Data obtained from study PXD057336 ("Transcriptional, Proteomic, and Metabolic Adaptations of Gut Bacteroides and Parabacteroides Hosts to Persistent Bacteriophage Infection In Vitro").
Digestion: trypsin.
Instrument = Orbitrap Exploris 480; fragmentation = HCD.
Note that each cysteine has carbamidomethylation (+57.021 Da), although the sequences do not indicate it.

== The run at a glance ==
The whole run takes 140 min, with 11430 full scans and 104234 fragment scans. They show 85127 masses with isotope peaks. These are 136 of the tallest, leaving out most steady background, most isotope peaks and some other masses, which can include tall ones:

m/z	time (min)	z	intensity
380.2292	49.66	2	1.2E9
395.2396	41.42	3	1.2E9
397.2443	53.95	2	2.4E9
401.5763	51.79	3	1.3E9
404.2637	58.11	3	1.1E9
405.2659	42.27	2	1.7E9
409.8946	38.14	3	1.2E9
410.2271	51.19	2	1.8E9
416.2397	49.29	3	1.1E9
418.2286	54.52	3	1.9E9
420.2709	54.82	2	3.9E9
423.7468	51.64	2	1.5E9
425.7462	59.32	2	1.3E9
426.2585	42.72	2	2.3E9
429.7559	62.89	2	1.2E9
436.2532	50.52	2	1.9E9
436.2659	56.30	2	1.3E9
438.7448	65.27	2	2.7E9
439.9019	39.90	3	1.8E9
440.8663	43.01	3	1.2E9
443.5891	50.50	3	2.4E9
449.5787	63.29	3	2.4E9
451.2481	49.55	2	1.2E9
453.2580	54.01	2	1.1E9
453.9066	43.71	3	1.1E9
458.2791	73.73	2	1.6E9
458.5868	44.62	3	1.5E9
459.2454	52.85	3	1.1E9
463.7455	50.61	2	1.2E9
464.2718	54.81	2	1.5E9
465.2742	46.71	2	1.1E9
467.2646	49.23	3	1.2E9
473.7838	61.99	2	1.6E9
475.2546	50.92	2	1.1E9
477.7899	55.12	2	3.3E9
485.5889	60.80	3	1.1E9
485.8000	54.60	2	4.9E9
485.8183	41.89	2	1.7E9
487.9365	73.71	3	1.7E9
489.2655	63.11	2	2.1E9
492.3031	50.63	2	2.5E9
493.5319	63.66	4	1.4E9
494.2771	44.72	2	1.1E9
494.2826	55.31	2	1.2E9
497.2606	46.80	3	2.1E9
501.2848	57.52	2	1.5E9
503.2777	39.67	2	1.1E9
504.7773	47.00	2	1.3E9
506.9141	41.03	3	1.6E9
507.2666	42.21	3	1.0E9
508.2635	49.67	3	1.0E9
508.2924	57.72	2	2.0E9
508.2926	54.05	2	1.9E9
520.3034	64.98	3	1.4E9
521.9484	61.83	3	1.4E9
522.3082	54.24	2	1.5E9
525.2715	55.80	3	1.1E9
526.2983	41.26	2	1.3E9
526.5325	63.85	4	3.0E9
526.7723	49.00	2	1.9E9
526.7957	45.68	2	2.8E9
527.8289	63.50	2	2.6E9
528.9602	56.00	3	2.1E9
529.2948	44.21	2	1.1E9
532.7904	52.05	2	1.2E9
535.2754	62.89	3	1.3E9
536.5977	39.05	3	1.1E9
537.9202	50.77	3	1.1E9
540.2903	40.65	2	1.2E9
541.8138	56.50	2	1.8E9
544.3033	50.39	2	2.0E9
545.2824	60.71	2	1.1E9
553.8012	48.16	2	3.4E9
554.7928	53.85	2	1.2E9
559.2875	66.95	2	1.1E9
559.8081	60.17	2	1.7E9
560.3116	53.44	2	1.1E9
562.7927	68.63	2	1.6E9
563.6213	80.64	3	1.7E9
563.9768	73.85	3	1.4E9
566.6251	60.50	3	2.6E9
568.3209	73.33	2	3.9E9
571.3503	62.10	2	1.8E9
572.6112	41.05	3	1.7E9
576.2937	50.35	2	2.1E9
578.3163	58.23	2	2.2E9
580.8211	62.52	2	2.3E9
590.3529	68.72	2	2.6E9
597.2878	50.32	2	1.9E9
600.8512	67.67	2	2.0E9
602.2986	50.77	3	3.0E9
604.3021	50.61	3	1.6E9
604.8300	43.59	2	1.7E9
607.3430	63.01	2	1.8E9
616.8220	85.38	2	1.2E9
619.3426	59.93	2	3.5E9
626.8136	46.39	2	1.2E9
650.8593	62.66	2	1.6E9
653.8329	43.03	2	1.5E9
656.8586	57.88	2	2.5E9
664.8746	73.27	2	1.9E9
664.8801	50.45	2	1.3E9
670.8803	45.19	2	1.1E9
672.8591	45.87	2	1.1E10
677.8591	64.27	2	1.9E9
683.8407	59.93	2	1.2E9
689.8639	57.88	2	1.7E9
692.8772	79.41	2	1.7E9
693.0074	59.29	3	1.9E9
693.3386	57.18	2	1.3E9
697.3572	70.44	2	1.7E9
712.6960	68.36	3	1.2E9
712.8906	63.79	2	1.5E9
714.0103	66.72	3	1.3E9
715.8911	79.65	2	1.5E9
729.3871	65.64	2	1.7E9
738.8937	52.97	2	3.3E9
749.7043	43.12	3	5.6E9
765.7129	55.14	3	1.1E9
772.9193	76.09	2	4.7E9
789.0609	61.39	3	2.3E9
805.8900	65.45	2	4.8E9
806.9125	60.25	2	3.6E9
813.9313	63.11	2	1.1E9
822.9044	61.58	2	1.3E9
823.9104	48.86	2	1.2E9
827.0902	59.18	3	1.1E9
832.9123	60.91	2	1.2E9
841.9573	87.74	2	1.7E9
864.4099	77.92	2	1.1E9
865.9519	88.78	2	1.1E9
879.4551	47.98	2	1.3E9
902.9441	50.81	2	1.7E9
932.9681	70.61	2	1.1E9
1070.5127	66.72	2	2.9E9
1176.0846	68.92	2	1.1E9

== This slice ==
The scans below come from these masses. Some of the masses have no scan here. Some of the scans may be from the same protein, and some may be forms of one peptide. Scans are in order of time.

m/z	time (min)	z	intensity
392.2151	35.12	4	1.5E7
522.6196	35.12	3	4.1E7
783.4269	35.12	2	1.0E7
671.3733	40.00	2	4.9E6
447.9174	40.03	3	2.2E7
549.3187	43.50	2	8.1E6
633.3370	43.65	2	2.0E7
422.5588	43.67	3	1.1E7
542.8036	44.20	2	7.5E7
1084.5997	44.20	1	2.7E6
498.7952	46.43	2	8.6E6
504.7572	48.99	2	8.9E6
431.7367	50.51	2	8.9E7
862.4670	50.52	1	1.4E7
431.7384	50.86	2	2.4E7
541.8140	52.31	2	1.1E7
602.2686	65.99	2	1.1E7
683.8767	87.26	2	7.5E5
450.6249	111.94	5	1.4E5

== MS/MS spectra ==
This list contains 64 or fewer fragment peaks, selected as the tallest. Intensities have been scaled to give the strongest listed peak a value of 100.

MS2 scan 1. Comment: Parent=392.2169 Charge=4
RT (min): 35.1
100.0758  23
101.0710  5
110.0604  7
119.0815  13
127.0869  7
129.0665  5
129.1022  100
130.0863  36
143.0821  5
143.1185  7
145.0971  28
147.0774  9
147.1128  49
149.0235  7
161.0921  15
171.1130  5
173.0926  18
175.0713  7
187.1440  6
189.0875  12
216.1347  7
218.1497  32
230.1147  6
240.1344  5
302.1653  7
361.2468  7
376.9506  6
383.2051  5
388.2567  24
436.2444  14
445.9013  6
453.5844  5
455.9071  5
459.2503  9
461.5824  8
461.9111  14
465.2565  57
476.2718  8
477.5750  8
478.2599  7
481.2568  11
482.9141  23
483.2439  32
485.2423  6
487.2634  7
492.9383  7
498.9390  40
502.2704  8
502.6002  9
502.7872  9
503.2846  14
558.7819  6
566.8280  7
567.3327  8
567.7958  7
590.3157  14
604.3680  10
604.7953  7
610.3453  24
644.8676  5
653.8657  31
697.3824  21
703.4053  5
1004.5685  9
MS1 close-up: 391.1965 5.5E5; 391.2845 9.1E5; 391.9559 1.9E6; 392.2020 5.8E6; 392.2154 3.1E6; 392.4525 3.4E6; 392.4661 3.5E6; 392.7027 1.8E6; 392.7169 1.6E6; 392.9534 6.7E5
What it could be:
  ATSSSKGETLKDTIK	very strong
Fragment assignments:
129.1022,y1-H2O
130.0863,y1-NH3
145.0971,a2
147.0774,internal-SS-CO
147.1128,y1
161.0921,internal-TS-CO
173.0926,b2
175.0713,internal-SS
189.0875,internal-TS
216.1347,internal-SK
361.2468,y3
436.2444,y12^3
459.2503,y4-NH3
465.2565,y13^3
476.2718,y4
498.9390,y14^3
502.7872,y9^2
566.8280,y10^2
567.3327,y10^2 iso1
604.3680,y5
610.3453,y11^2
644.8676,y12-H2O^2
653.8657,y12^2
697.3824,y13^2
1004.5685,y9

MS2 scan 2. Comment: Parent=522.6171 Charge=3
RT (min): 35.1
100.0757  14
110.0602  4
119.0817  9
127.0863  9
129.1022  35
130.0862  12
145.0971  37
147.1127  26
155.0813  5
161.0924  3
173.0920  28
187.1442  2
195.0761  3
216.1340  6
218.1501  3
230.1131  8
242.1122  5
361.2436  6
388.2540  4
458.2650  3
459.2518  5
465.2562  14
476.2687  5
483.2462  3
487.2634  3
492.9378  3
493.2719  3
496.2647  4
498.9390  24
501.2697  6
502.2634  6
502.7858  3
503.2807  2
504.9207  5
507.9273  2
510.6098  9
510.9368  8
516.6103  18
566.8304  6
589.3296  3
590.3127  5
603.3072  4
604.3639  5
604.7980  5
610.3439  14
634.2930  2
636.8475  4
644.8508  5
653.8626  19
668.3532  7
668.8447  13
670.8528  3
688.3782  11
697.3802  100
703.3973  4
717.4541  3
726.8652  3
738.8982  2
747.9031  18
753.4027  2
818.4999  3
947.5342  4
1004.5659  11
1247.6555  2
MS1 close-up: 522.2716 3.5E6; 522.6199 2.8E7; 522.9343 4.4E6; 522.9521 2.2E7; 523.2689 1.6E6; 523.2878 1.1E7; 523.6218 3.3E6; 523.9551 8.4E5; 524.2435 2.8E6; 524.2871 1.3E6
Same neutral mass as scan 1, at another charge and at about the same time. Shared peaks include that scan's y9, y9^2, y10^2, y11^2, y12^2, y13^2, y13^3 and y14^3.
What it could be:
  ATSSSKGETLKDTIK	very strong
Fragment assignments:
129.1022,y1-H2O
130.0862,y1-NH3
145.0971,a2
147.1127,y1
155.0813,b2-H2O
173.0920,b2
216.1340,internal-SK
242.1122,b3-H2O
361.2436,y3
458.2650,y4-H2O
459.2518,y4-NH3
465.2562,y13^3
476.2687,y4
498.9390,y14^3
502.7858,y9^2
516.6103,parent-H2O^3
566.8304,y10^2
603.3072,b12^2
604.3639,y5
610.3439,y11^2
644.8508,y12-H2O^2
653.8626,y12^2
688.3782,y13-H2O^2
697.3802,y13^2
717.4541,y6
738.8982,y14-H2O^2
747.9031,y14^2
818.4999,y7
947.5342,y8
1004.5659,y9

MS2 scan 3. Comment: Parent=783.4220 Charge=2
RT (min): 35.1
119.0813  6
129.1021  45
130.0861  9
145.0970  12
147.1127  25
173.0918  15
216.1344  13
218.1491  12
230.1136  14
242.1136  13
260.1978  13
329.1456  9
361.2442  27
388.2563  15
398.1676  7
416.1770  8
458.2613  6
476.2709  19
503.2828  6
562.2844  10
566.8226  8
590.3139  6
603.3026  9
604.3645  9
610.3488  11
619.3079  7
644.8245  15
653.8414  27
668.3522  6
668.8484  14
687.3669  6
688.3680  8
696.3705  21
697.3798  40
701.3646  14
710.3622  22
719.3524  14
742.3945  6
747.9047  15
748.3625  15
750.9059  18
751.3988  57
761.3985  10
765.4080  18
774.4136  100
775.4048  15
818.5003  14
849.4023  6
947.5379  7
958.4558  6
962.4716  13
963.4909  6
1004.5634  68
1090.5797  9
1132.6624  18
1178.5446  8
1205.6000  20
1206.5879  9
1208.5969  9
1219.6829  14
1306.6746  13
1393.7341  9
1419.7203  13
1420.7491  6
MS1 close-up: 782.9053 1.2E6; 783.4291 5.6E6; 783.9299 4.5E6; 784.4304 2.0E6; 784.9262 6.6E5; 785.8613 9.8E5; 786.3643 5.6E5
Same neutral mass as scan 2, at another charge and at about the same time. Recurring here: scan 2's y5, y7, y8, y9, y10^2, y11^2, y13^2 and y14^2.
What it could be:
  ATSSSKGETLKDTIK	very strong
Fragment assignments:
129.1021,y1-H2O
130.0861,y1-NH3
145.0970,a2
147.1127,y1
173.0918,b2
216.1344,internal-SK
242.1136,b3-H2O
260.1978,y2
329.1456,b4-H2O
361.2442,y3
416.1770,b5-H2O
458.2613,y4-H2O
476.2709,y4
562.2844,b6
566.8226,y10^2
603.3026,b12^2
604.3645,y5
610.3488,y11^2
619.3079,b7
644.8245,b13-H2O^2
688.3680,y13-H2O^2
697.3798,y13^2
701.3646,b14-H2O^2
710.3622,b14^2
747.9047,y14^2
774.4136,parent-H2O^2
818.5003,y7
849.4023,b9
947.5379,y8
962.4716,b10
1004.5634,y9
1090.5797,b11
1132.6624,y10
1205.6000,b12
1219.6829,y11
1393.7341,y13
1419.7203,b14

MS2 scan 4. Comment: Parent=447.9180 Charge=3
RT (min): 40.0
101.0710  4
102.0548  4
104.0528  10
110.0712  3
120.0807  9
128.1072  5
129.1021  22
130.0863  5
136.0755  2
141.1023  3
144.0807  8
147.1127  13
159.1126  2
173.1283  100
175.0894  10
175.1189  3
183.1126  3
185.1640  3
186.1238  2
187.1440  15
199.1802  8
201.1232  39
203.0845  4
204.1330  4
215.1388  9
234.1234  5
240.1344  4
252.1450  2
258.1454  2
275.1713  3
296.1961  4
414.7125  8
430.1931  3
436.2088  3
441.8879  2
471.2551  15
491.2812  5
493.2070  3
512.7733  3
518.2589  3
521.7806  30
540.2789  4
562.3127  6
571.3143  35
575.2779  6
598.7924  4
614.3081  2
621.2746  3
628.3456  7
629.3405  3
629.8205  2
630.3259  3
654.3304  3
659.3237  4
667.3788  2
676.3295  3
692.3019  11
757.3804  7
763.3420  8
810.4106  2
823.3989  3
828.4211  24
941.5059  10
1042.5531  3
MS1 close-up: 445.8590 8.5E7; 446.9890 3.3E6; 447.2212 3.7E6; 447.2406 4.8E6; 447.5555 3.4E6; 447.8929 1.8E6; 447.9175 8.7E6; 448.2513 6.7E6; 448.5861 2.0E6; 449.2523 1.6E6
What it could be:
  SLVTIAEHSKEK	very strong
Fragment assignments:
102.0548,immonium E
110.0712,immonium H
129.1021,y1-H2O
130.0863,y1-NH3
147.1127,y1
173.1283,a2
183.1126,b2-H2O
187.1440,internal-TI-CO
201.1232,b2
215.1388,internal-TI
258.1454,y2-H2O
414.7125,y7^2
471.2551,y8^2
491.2812,y4
512.7733,y9-H2O^2
521.7806,y9^2
562.3127,y10-H2O^2
571.3143,y10^2
628.3456,y5
757.3804,y6
810.4106,y7-H2O
828.4211,y7
941.5059,y8
1042.5531,y9

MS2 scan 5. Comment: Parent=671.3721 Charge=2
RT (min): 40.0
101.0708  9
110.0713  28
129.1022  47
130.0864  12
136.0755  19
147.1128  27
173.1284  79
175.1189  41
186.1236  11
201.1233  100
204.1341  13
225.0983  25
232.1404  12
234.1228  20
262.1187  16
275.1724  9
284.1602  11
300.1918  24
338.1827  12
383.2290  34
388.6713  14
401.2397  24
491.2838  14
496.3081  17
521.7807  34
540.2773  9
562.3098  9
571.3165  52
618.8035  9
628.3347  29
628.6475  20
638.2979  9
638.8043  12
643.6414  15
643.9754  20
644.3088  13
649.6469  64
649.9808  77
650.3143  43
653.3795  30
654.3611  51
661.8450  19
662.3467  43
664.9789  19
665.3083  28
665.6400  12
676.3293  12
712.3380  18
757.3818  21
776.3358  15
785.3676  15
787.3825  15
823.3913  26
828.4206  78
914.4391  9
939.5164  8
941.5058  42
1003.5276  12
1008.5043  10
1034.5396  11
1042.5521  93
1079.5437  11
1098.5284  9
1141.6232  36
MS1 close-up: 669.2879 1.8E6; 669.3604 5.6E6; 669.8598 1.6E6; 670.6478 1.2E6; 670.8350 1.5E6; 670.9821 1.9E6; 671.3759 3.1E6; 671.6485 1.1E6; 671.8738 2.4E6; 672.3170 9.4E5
Same neutral mass as scan 4, at another charge and at about the same time. The peaks in common include scan 4's y1, y4, y6, y7, y8, y9, y9^2 and y10^2.
What it could be:
  SLVTIAEHSKEK	very strong
Fragment assignments:
110.0713,immonium H
129.1022,y1-H2O
130.0864,y1-NH3
147.1128,y1
173.1284,a2
201.1233,b2
225.0983,internal-HS
300.1918,b3
383.2290,b4-H2O
401.2397,b4
491.2838,y4
496.3081,b5-H2O
521.7807,y9^2
562.3098,y10-H2O^2
571.3165,y10^2
757.3818,y6
828.4206,y7
941.5058,y8
1042.5521,y9
1141.6232,y10

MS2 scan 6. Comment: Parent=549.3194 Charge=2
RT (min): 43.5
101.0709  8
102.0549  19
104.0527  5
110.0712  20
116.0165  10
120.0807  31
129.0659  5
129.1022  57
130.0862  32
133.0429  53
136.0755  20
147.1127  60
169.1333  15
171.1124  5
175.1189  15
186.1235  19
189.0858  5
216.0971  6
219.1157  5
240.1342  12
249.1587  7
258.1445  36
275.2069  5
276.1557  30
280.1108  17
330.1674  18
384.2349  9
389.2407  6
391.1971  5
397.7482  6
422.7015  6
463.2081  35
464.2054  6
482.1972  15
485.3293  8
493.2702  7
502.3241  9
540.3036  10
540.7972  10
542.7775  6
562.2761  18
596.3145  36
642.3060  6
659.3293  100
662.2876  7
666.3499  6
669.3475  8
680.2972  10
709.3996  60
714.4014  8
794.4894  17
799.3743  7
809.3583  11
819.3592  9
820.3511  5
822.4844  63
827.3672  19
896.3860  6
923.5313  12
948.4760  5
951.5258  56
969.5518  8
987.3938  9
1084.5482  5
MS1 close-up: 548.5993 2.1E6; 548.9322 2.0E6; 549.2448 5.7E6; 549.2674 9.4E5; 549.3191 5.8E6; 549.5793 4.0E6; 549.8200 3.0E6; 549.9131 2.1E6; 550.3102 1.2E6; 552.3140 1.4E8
What it could be:
  LNRPDLIEK	very strong
Fragment assignments:
102.0549,immonium E
129.1022,y1-H2O
130.0862,y1-NH3
147.1127,y1
258.1445,y2-H2O
276.1557,y2
384.2349,b3
389.2407,y3
502.3241,y4
596.3145,b5
709.3996,b6
714.4014,y6
794.4894,a7
822.4844,b7
923.5313,a8
951.5258,b8

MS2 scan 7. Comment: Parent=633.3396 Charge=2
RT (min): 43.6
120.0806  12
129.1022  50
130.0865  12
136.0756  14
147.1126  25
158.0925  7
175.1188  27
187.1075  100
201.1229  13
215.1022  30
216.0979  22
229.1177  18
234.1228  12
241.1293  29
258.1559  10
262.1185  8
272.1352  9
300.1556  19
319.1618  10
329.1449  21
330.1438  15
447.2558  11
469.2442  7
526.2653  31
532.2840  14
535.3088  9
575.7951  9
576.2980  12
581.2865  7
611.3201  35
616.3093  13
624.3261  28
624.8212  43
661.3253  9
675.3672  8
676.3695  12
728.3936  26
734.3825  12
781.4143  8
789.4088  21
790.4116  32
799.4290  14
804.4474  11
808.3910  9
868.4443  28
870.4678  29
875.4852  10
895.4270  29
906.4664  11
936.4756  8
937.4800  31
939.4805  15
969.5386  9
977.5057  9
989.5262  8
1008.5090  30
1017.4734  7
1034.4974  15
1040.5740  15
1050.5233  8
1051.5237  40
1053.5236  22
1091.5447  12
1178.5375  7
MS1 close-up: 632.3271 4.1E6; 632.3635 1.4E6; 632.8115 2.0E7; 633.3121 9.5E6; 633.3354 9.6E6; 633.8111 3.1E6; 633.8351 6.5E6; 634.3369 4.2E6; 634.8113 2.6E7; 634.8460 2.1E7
What it could be:
  TRLSFETAANR	strong
Fragment assignments:
120.0806,immonium F
158.0925,y1-NH3
175.1188,y1
241.1293,b2-NH3
258.1559,b2
272.1352,y2-NH3
532.2840,y5
624.3261,parent-H2O^2
624.8212,parent-NH3^2
661.3253,y6
734.3825,b6
808.3910,y7
895.4270,y8
906.4664,b8
977.5057,b9
1008.5090,y9
1091.5447,b10
Probable second peptide in the scan: DVNFNVEKGDK/2 at m/z 632.81, with y1 147.1126, b2 215.1022, y3 319.1618, b3 329.1449, y4 447.2558, y5 576.2980, y6 675.3672, y7 789.4088, y8 936.4756, y9 1050.5233

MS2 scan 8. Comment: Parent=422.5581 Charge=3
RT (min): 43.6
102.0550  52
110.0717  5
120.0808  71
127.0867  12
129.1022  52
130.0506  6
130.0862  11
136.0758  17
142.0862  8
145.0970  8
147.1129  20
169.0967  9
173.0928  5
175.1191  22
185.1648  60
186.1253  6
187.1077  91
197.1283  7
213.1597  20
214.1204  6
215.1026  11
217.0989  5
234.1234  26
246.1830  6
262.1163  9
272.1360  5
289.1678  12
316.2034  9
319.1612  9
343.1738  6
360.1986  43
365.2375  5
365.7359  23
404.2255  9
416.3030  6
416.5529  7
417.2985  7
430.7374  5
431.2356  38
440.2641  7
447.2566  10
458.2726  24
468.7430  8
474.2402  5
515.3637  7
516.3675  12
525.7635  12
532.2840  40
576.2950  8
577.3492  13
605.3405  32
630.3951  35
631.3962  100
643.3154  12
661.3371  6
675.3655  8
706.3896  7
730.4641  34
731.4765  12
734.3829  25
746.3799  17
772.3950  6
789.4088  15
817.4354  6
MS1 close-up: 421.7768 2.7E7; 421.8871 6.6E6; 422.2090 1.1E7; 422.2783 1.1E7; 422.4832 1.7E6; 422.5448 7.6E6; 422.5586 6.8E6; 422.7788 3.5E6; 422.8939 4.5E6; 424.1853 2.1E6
Same neutral mass as scan 7, in a different charge state and at about the same time. Recurring here: scan 7's b6, y1 and y5.
What it could be:
  TRLSFETAANR	very strong
Fragment assignments:
102.0550,immonium E
120.0808,immonium F
175.1191,y1
186.1253,b3^2
272.1360,y2-NH3
343.1738,y3-NH3
360.1986,y3
416.5529,parent-H2O^3
431.2356,y4
440.2641,b4-H2O
458.2726,b4
532.2840,y5
577.3492,a5
605.3405,b5
643.3154,y6-H2O
706.3896,a6
734.3829,b6
Probable second peptide in the scan: DVNFNVEKGDK/3 at m/z 422.21, with y1 147.1129, b2 215.1026, y3 319.1612, y4 447.2566, y5 576.2950, y6 675.3655, y7 789.4088

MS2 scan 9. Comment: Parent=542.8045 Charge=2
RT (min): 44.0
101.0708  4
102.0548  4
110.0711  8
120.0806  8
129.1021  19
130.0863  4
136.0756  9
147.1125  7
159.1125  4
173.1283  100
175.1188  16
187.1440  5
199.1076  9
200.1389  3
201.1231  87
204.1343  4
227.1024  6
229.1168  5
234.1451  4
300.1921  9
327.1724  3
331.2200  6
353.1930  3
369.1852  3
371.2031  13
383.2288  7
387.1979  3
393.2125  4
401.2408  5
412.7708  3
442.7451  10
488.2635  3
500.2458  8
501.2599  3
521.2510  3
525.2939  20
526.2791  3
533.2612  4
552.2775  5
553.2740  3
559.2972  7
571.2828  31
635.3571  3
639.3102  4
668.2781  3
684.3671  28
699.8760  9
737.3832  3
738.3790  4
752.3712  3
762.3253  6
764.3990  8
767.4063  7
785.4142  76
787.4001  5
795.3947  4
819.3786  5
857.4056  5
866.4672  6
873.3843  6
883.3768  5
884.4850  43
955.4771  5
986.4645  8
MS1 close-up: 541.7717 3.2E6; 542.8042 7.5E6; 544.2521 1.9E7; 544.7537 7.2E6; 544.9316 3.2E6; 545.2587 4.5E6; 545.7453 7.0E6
Compared with scan 5, the neutral mass is about 257.14 Da lighter. Recurring here: that scan's b2, b3, b4 and y1. Moved by the same mass: that scan's y4 to 234.1451 (y2 here), y6 to 500.2458 (y4 here), y7 to 571.2828 (y5 here), y8 to 684.3671 (y6 here), y9 to 785.4142 (y7 here).
What it could be:
  SLVTIAEHSK	very strong
Fragment assignments:
102.0548,immonium E
110.0711,immonium H
129.1021,y1-H2O
130.0863,y1-NH3
147.1125,y1
173.1283,a2
201.1231,b2
234.1451,y2
300.1921,b3
353.1930,y3-H2O
371.2031,y3
383.2288,b4-H2O
393.2125,y7^2
401.2408,b4
442.7451,y8^2
500.2458,y4
553.2740,y5-H2O
571.2828,y5
684.3671,y6
767.4063,y7-H2O
785.4142,y7
866.4672,y8-H2O
884.4850,y8

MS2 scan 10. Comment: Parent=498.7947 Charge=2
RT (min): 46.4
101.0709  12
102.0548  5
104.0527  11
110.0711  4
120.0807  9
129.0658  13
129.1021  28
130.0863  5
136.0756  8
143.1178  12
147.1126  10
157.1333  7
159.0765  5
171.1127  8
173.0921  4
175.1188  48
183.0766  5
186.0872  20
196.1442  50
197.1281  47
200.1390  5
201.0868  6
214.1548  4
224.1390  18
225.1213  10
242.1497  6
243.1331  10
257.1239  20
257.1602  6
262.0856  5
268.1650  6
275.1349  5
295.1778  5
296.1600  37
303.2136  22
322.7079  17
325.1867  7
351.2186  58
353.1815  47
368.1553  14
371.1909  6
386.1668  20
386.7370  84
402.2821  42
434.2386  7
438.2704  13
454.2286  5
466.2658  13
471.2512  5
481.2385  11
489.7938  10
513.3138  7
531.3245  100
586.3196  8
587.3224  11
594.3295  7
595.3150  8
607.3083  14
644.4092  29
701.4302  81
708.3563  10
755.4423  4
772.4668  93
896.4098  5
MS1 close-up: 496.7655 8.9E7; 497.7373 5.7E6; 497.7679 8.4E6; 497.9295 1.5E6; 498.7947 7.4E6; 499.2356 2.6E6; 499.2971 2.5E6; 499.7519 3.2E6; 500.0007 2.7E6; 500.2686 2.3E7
What it could be:
  [Gln->pyro-Glu]-QLQLLDRK	very strong
Fragment assignments:
101.0709,immonium Q
129.1021,y1-H2O
130.0863,y1-NH3
147.1126,y1
197.1281,a2
214.1548,internal-LQ-CO
225.1213,b2
242.1497,internal-LQ
257.1602,y4-H2O^2
303.2136,y2
322.7079,y5^2
325.1867,a3
353.1815,b3
386.7370,y6^2
438.2704,a4
466.2658,b4
489.7938,parent-H2O^2
513.3138,y4-H2O
531.3245,y4
644.4092,y5
755.4423,y6-NH3
772.4668,y6

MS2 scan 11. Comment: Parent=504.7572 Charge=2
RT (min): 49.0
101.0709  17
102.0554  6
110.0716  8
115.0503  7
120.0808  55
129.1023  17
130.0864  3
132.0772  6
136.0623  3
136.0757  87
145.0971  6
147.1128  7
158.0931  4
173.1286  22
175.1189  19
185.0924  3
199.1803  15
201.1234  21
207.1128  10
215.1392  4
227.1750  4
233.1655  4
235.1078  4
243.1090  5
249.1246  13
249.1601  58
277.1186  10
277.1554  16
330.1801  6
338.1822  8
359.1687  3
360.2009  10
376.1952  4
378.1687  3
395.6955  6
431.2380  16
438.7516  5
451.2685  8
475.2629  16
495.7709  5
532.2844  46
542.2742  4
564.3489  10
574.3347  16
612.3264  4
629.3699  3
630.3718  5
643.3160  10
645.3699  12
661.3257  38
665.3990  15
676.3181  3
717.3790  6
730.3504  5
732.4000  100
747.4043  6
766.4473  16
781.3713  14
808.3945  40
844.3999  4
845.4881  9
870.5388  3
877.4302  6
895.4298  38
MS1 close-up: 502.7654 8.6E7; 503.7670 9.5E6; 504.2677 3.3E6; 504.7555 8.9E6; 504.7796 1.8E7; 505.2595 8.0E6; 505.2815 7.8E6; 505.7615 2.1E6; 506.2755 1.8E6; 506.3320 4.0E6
Relative to scan 8, this peptide measures about 257.15 Da lighter. Recurring here: scan 8's y1, y3, y4 and y5. Moved by the same mass: scan 8's b4 to 201.1234 (b2 here).
What it could be:
  LSFETAANR	very strong
Fragment assignments:
102.0554,immonium E
120.0808,immonium F
158.0931,y1-NH3
173.1286,a2
175.1189,y1
201.1234,b2
330.1801,b3-H2O
360.2009,y3
378.1687,internal-FET
395.6955,y7-H2O^2
431.2380,y4
532.2844,y5
643.3160,y6-H2O
661.3257,y6
808.3945,y7
895.4298,y8
Probable second peptide in the scan: YLSAVVNSR/2 at m/z 504.78, with b2 277.1554, y3 376.1952, y4 475.2629, y5 574.3347, y6 645.3699, y7 732.4000, b7 747.4043, y8 845.4881

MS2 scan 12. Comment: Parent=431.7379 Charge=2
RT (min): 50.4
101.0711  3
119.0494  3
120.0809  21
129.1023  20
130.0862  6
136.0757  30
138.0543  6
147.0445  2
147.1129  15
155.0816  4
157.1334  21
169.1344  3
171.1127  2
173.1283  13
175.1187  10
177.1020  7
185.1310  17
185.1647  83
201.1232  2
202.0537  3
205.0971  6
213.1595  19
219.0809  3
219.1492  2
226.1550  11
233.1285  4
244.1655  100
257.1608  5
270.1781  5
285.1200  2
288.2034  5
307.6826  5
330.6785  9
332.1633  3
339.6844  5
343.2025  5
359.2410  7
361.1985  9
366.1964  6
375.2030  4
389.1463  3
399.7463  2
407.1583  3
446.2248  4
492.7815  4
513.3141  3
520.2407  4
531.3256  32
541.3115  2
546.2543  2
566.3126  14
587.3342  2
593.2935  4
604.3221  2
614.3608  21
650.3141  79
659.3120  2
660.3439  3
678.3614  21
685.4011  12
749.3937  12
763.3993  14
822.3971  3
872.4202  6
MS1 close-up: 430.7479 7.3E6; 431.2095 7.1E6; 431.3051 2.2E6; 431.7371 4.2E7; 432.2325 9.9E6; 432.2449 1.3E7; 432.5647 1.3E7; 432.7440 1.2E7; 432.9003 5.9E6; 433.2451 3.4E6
What it could be:
  VIGFSDPK	very strong
Fragment assignments:
120.0809,immonium F
129.1023,y1-H2O
130.0862,y1-NH3
147.1129,y1
171.1127,internal-IG
177.1020,internal-GF-CO
185.1647,a2
205.0971,internal-GF
213.1595,b2
226.1550,y2-H2O
244.1655,y2
270.1781,b3
407.1583,internal-GFSD
446.2248,y4
593.2935,y5
650.3141,y6
763.3993,y7

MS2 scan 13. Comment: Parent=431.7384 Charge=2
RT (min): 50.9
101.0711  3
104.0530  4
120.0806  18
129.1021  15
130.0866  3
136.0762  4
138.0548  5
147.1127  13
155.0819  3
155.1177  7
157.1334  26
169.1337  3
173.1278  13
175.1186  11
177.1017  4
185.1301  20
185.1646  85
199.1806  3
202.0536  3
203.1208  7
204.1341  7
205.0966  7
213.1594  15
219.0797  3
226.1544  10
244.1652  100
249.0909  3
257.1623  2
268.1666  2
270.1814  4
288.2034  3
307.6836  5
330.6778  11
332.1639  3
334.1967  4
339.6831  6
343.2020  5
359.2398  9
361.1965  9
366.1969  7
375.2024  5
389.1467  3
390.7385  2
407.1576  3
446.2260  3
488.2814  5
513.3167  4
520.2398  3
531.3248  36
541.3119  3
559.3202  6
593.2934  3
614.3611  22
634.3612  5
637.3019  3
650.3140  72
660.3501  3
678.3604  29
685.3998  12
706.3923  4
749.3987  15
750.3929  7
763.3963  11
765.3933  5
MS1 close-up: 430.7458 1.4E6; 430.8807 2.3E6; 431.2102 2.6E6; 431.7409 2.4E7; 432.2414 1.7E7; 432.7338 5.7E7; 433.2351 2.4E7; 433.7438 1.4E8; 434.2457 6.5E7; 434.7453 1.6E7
Same precursor as scan 12 and at about the same time. Shared peaks include that scan's b2, b3, y1, y2, y4, y5, y6 and y7.
What it could be:
  VIGFSDPK	very strong
Fragment assignments:
120.0806,immonium F
129.1021,y1-H2O
130.0866,y1-NH3
147.1127,y1
177.1017,internal-GF-CO
185.1646,a2
205.0966,internal-GF
213.1594,b2
226.1544,y2-H2O
244.1652,y2
270.1814,b3
407.1576,internal-GFSD
446.2260,y4
593.2934,y5
650.3140,y6
763.3963,y7

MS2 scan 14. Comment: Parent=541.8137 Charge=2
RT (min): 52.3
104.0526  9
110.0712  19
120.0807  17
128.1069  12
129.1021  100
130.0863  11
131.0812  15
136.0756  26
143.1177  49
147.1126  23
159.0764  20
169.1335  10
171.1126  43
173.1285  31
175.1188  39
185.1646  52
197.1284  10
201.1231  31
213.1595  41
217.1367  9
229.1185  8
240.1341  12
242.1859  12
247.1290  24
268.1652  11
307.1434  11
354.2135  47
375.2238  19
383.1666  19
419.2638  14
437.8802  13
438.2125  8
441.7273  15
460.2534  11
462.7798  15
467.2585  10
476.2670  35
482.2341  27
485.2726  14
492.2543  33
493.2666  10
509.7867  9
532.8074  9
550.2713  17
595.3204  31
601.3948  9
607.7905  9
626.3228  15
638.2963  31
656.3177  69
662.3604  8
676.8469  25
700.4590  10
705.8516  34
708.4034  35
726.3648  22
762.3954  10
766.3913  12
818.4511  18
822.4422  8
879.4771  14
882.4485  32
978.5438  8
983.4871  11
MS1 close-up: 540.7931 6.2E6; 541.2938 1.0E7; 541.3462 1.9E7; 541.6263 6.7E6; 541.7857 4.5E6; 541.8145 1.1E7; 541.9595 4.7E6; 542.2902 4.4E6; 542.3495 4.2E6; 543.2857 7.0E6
What it could be:
  SASHVLLKDL	very strong
Fragment assignments:
110.0712,immonium H
131.0812,a2
159.0764,b2
229.1185,y2-H2O
247.1290,y2
375.2238,y3
383.1666,b4
419.2638,y7^2
462.7798,y8^2
467.2585,b9-H2O^2
476.2670,b9^2
482.2341,b5
532.8074,parent-H2O^2
595.3204,b6
601.3948,y5
700.4590,y6
708.4034,b7
Probable second peptide in the scan: VAVTGSEVLKPAYCK/3 at m/z 541.29, with y1 147.1126, b2 171.1126, y2 307.1434, y5 638.2963, y6 766.3913, y7 879.4771, y8 978.5438

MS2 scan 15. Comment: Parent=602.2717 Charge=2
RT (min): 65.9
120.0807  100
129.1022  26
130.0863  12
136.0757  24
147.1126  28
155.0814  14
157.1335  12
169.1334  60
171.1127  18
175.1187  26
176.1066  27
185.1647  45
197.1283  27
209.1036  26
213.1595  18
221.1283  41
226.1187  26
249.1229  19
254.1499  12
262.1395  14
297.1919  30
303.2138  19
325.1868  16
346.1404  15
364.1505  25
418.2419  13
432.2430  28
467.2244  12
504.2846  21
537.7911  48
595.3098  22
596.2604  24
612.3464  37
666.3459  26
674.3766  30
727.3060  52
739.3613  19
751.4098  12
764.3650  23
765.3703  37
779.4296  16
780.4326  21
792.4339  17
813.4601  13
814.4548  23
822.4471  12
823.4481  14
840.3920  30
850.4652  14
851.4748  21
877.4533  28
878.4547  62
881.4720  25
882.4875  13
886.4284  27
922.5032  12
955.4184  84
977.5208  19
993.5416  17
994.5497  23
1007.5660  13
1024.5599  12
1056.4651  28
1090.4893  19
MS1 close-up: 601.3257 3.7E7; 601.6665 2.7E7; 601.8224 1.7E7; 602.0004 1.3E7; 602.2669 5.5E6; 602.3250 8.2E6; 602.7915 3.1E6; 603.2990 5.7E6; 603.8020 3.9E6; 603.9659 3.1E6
What it could be:
  FTDLMEYER	very strong
Fragment assignments:
120.0807,immonium F
136.0757,immonium Y
175.1187,y1
221.1283,a2
249.1229,b2
346.1404,b3-H2O
364.1505,b3
467.2244,y3
727.3060,y5
840.3920,y6
955.4184,y7
1056.4651,y8
Probable second peptide in the scan: RIVNEPTAAALAYGLDK/3 at m/z 601.33, with y1 147.1126, y2 262.1395, y4 432.2430, y5 595.3098, b5 612.3464, y6 666.3459, y7 779.4296, y8 850.4652

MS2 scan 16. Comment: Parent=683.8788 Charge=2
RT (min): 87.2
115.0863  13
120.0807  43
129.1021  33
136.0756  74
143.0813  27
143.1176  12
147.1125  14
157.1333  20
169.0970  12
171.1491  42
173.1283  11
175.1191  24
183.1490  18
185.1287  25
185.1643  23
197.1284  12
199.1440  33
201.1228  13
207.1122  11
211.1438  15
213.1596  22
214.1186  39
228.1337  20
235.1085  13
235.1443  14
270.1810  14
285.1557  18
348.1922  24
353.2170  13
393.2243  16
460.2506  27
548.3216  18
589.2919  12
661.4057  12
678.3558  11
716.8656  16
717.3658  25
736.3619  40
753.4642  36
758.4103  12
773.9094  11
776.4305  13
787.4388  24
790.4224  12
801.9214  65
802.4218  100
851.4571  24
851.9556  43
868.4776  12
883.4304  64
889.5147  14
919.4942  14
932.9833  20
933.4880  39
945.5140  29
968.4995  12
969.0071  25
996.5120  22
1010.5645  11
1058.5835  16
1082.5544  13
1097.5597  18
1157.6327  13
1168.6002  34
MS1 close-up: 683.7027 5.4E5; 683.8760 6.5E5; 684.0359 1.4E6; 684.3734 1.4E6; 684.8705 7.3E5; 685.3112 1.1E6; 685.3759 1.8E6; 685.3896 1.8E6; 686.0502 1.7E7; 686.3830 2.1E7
What it could be:
  VVATLFFEPSTR	strong
Fragment assignments:
120.0807,immonium F
171.1491,a2
175.1191,y1
199.1440,b2
270.1810,b3
353.2170,b4-H2O
460.2506,y4
589.2919,y5
736.3619,y6
883.4304,y7
996.5120,y8
1097.5597,y9
1168.6002,y10

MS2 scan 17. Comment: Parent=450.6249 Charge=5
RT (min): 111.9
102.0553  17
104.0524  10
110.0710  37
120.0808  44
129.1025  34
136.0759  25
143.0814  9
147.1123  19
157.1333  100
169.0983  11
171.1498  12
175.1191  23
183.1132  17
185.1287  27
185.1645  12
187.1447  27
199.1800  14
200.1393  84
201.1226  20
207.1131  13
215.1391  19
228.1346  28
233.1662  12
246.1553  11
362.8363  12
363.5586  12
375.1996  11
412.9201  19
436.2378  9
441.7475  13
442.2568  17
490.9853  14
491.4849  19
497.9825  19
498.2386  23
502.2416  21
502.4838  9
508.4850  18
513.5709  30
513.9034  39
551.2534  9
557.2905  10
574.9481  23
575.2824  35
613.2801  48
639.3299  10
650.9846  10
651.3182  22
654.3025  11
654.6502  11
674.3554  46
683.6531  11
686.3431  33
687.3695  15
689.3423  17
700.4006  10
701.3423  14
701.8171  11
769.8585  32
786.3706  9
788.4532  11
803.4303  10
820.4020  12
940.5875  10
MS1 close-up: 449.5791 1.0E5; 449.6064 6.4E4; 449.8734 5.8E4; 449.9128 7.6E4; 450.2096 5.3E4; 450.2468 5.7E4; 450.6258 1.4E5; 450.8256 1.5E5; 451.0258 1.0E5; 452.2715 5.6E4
What it could be: no reliable match

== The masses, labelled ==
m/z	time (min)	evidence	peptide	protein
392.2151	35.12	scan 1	ATSSSKGETLKDTIK	pyrB
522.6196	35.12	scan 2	ATSSSKGETLKDTIK	pyrB
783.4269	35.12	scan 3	ATSSSKGETLKDTIK	pyrB
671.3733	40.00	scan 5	SLVTIAEHSKEK	pyrB
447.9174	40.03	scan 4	SLVTIAEHSKEK	pyrB
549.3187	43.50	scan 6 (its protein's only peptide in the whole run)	LNRPDLIEK	AGE family epimerase/isomerase (A0AAQ0LQP1) (rests on one peptide)
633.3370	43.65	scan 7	TRLSFETAANR	pyrB
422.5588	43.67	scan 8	TRLSFETAANR	pyrB
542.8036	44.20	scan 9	SLVTIAEHSK	pyrB
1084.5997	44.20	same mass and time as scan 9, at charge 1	SLVTIAEHSK	pyrB
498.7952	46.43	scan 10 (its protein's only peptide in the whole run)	[Gln->pyro-Glu]-QLQLLDRK	RteC protein (A0A7J5JAN8) (rests on one peptide)
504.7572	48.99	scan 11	LSFETAANR	pyrB
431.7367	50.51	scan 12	VIGFSDPK	pyrB
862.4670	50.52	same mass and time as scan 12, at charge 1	VIGFSDPK	pyrB
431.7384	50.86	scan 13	VIGFSDPK	pyrB
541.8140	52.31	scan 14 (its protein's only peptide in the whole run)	SASHVLLKDL	YihY family protein (A0A139LQX0) (rests on one peptide)
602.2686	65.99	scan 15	FTDLMEYER	pyrB
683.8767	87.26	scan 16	VVATLFFEPSTR	pyrB
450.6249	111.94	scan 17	unlabelled	-

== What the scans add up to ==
- Scans 1, 2, 3, 4, 5, 7, 8, 9, 11, 12, 13, 15 and 16: 8 peptides of Aspartate carbamoyltransferase (pyrB, A0AAQ0LIV2, Bacteroides intestinalis). These scans cover residues 5-16, 40-62, 67-89 and 230-238 of its 309 residues.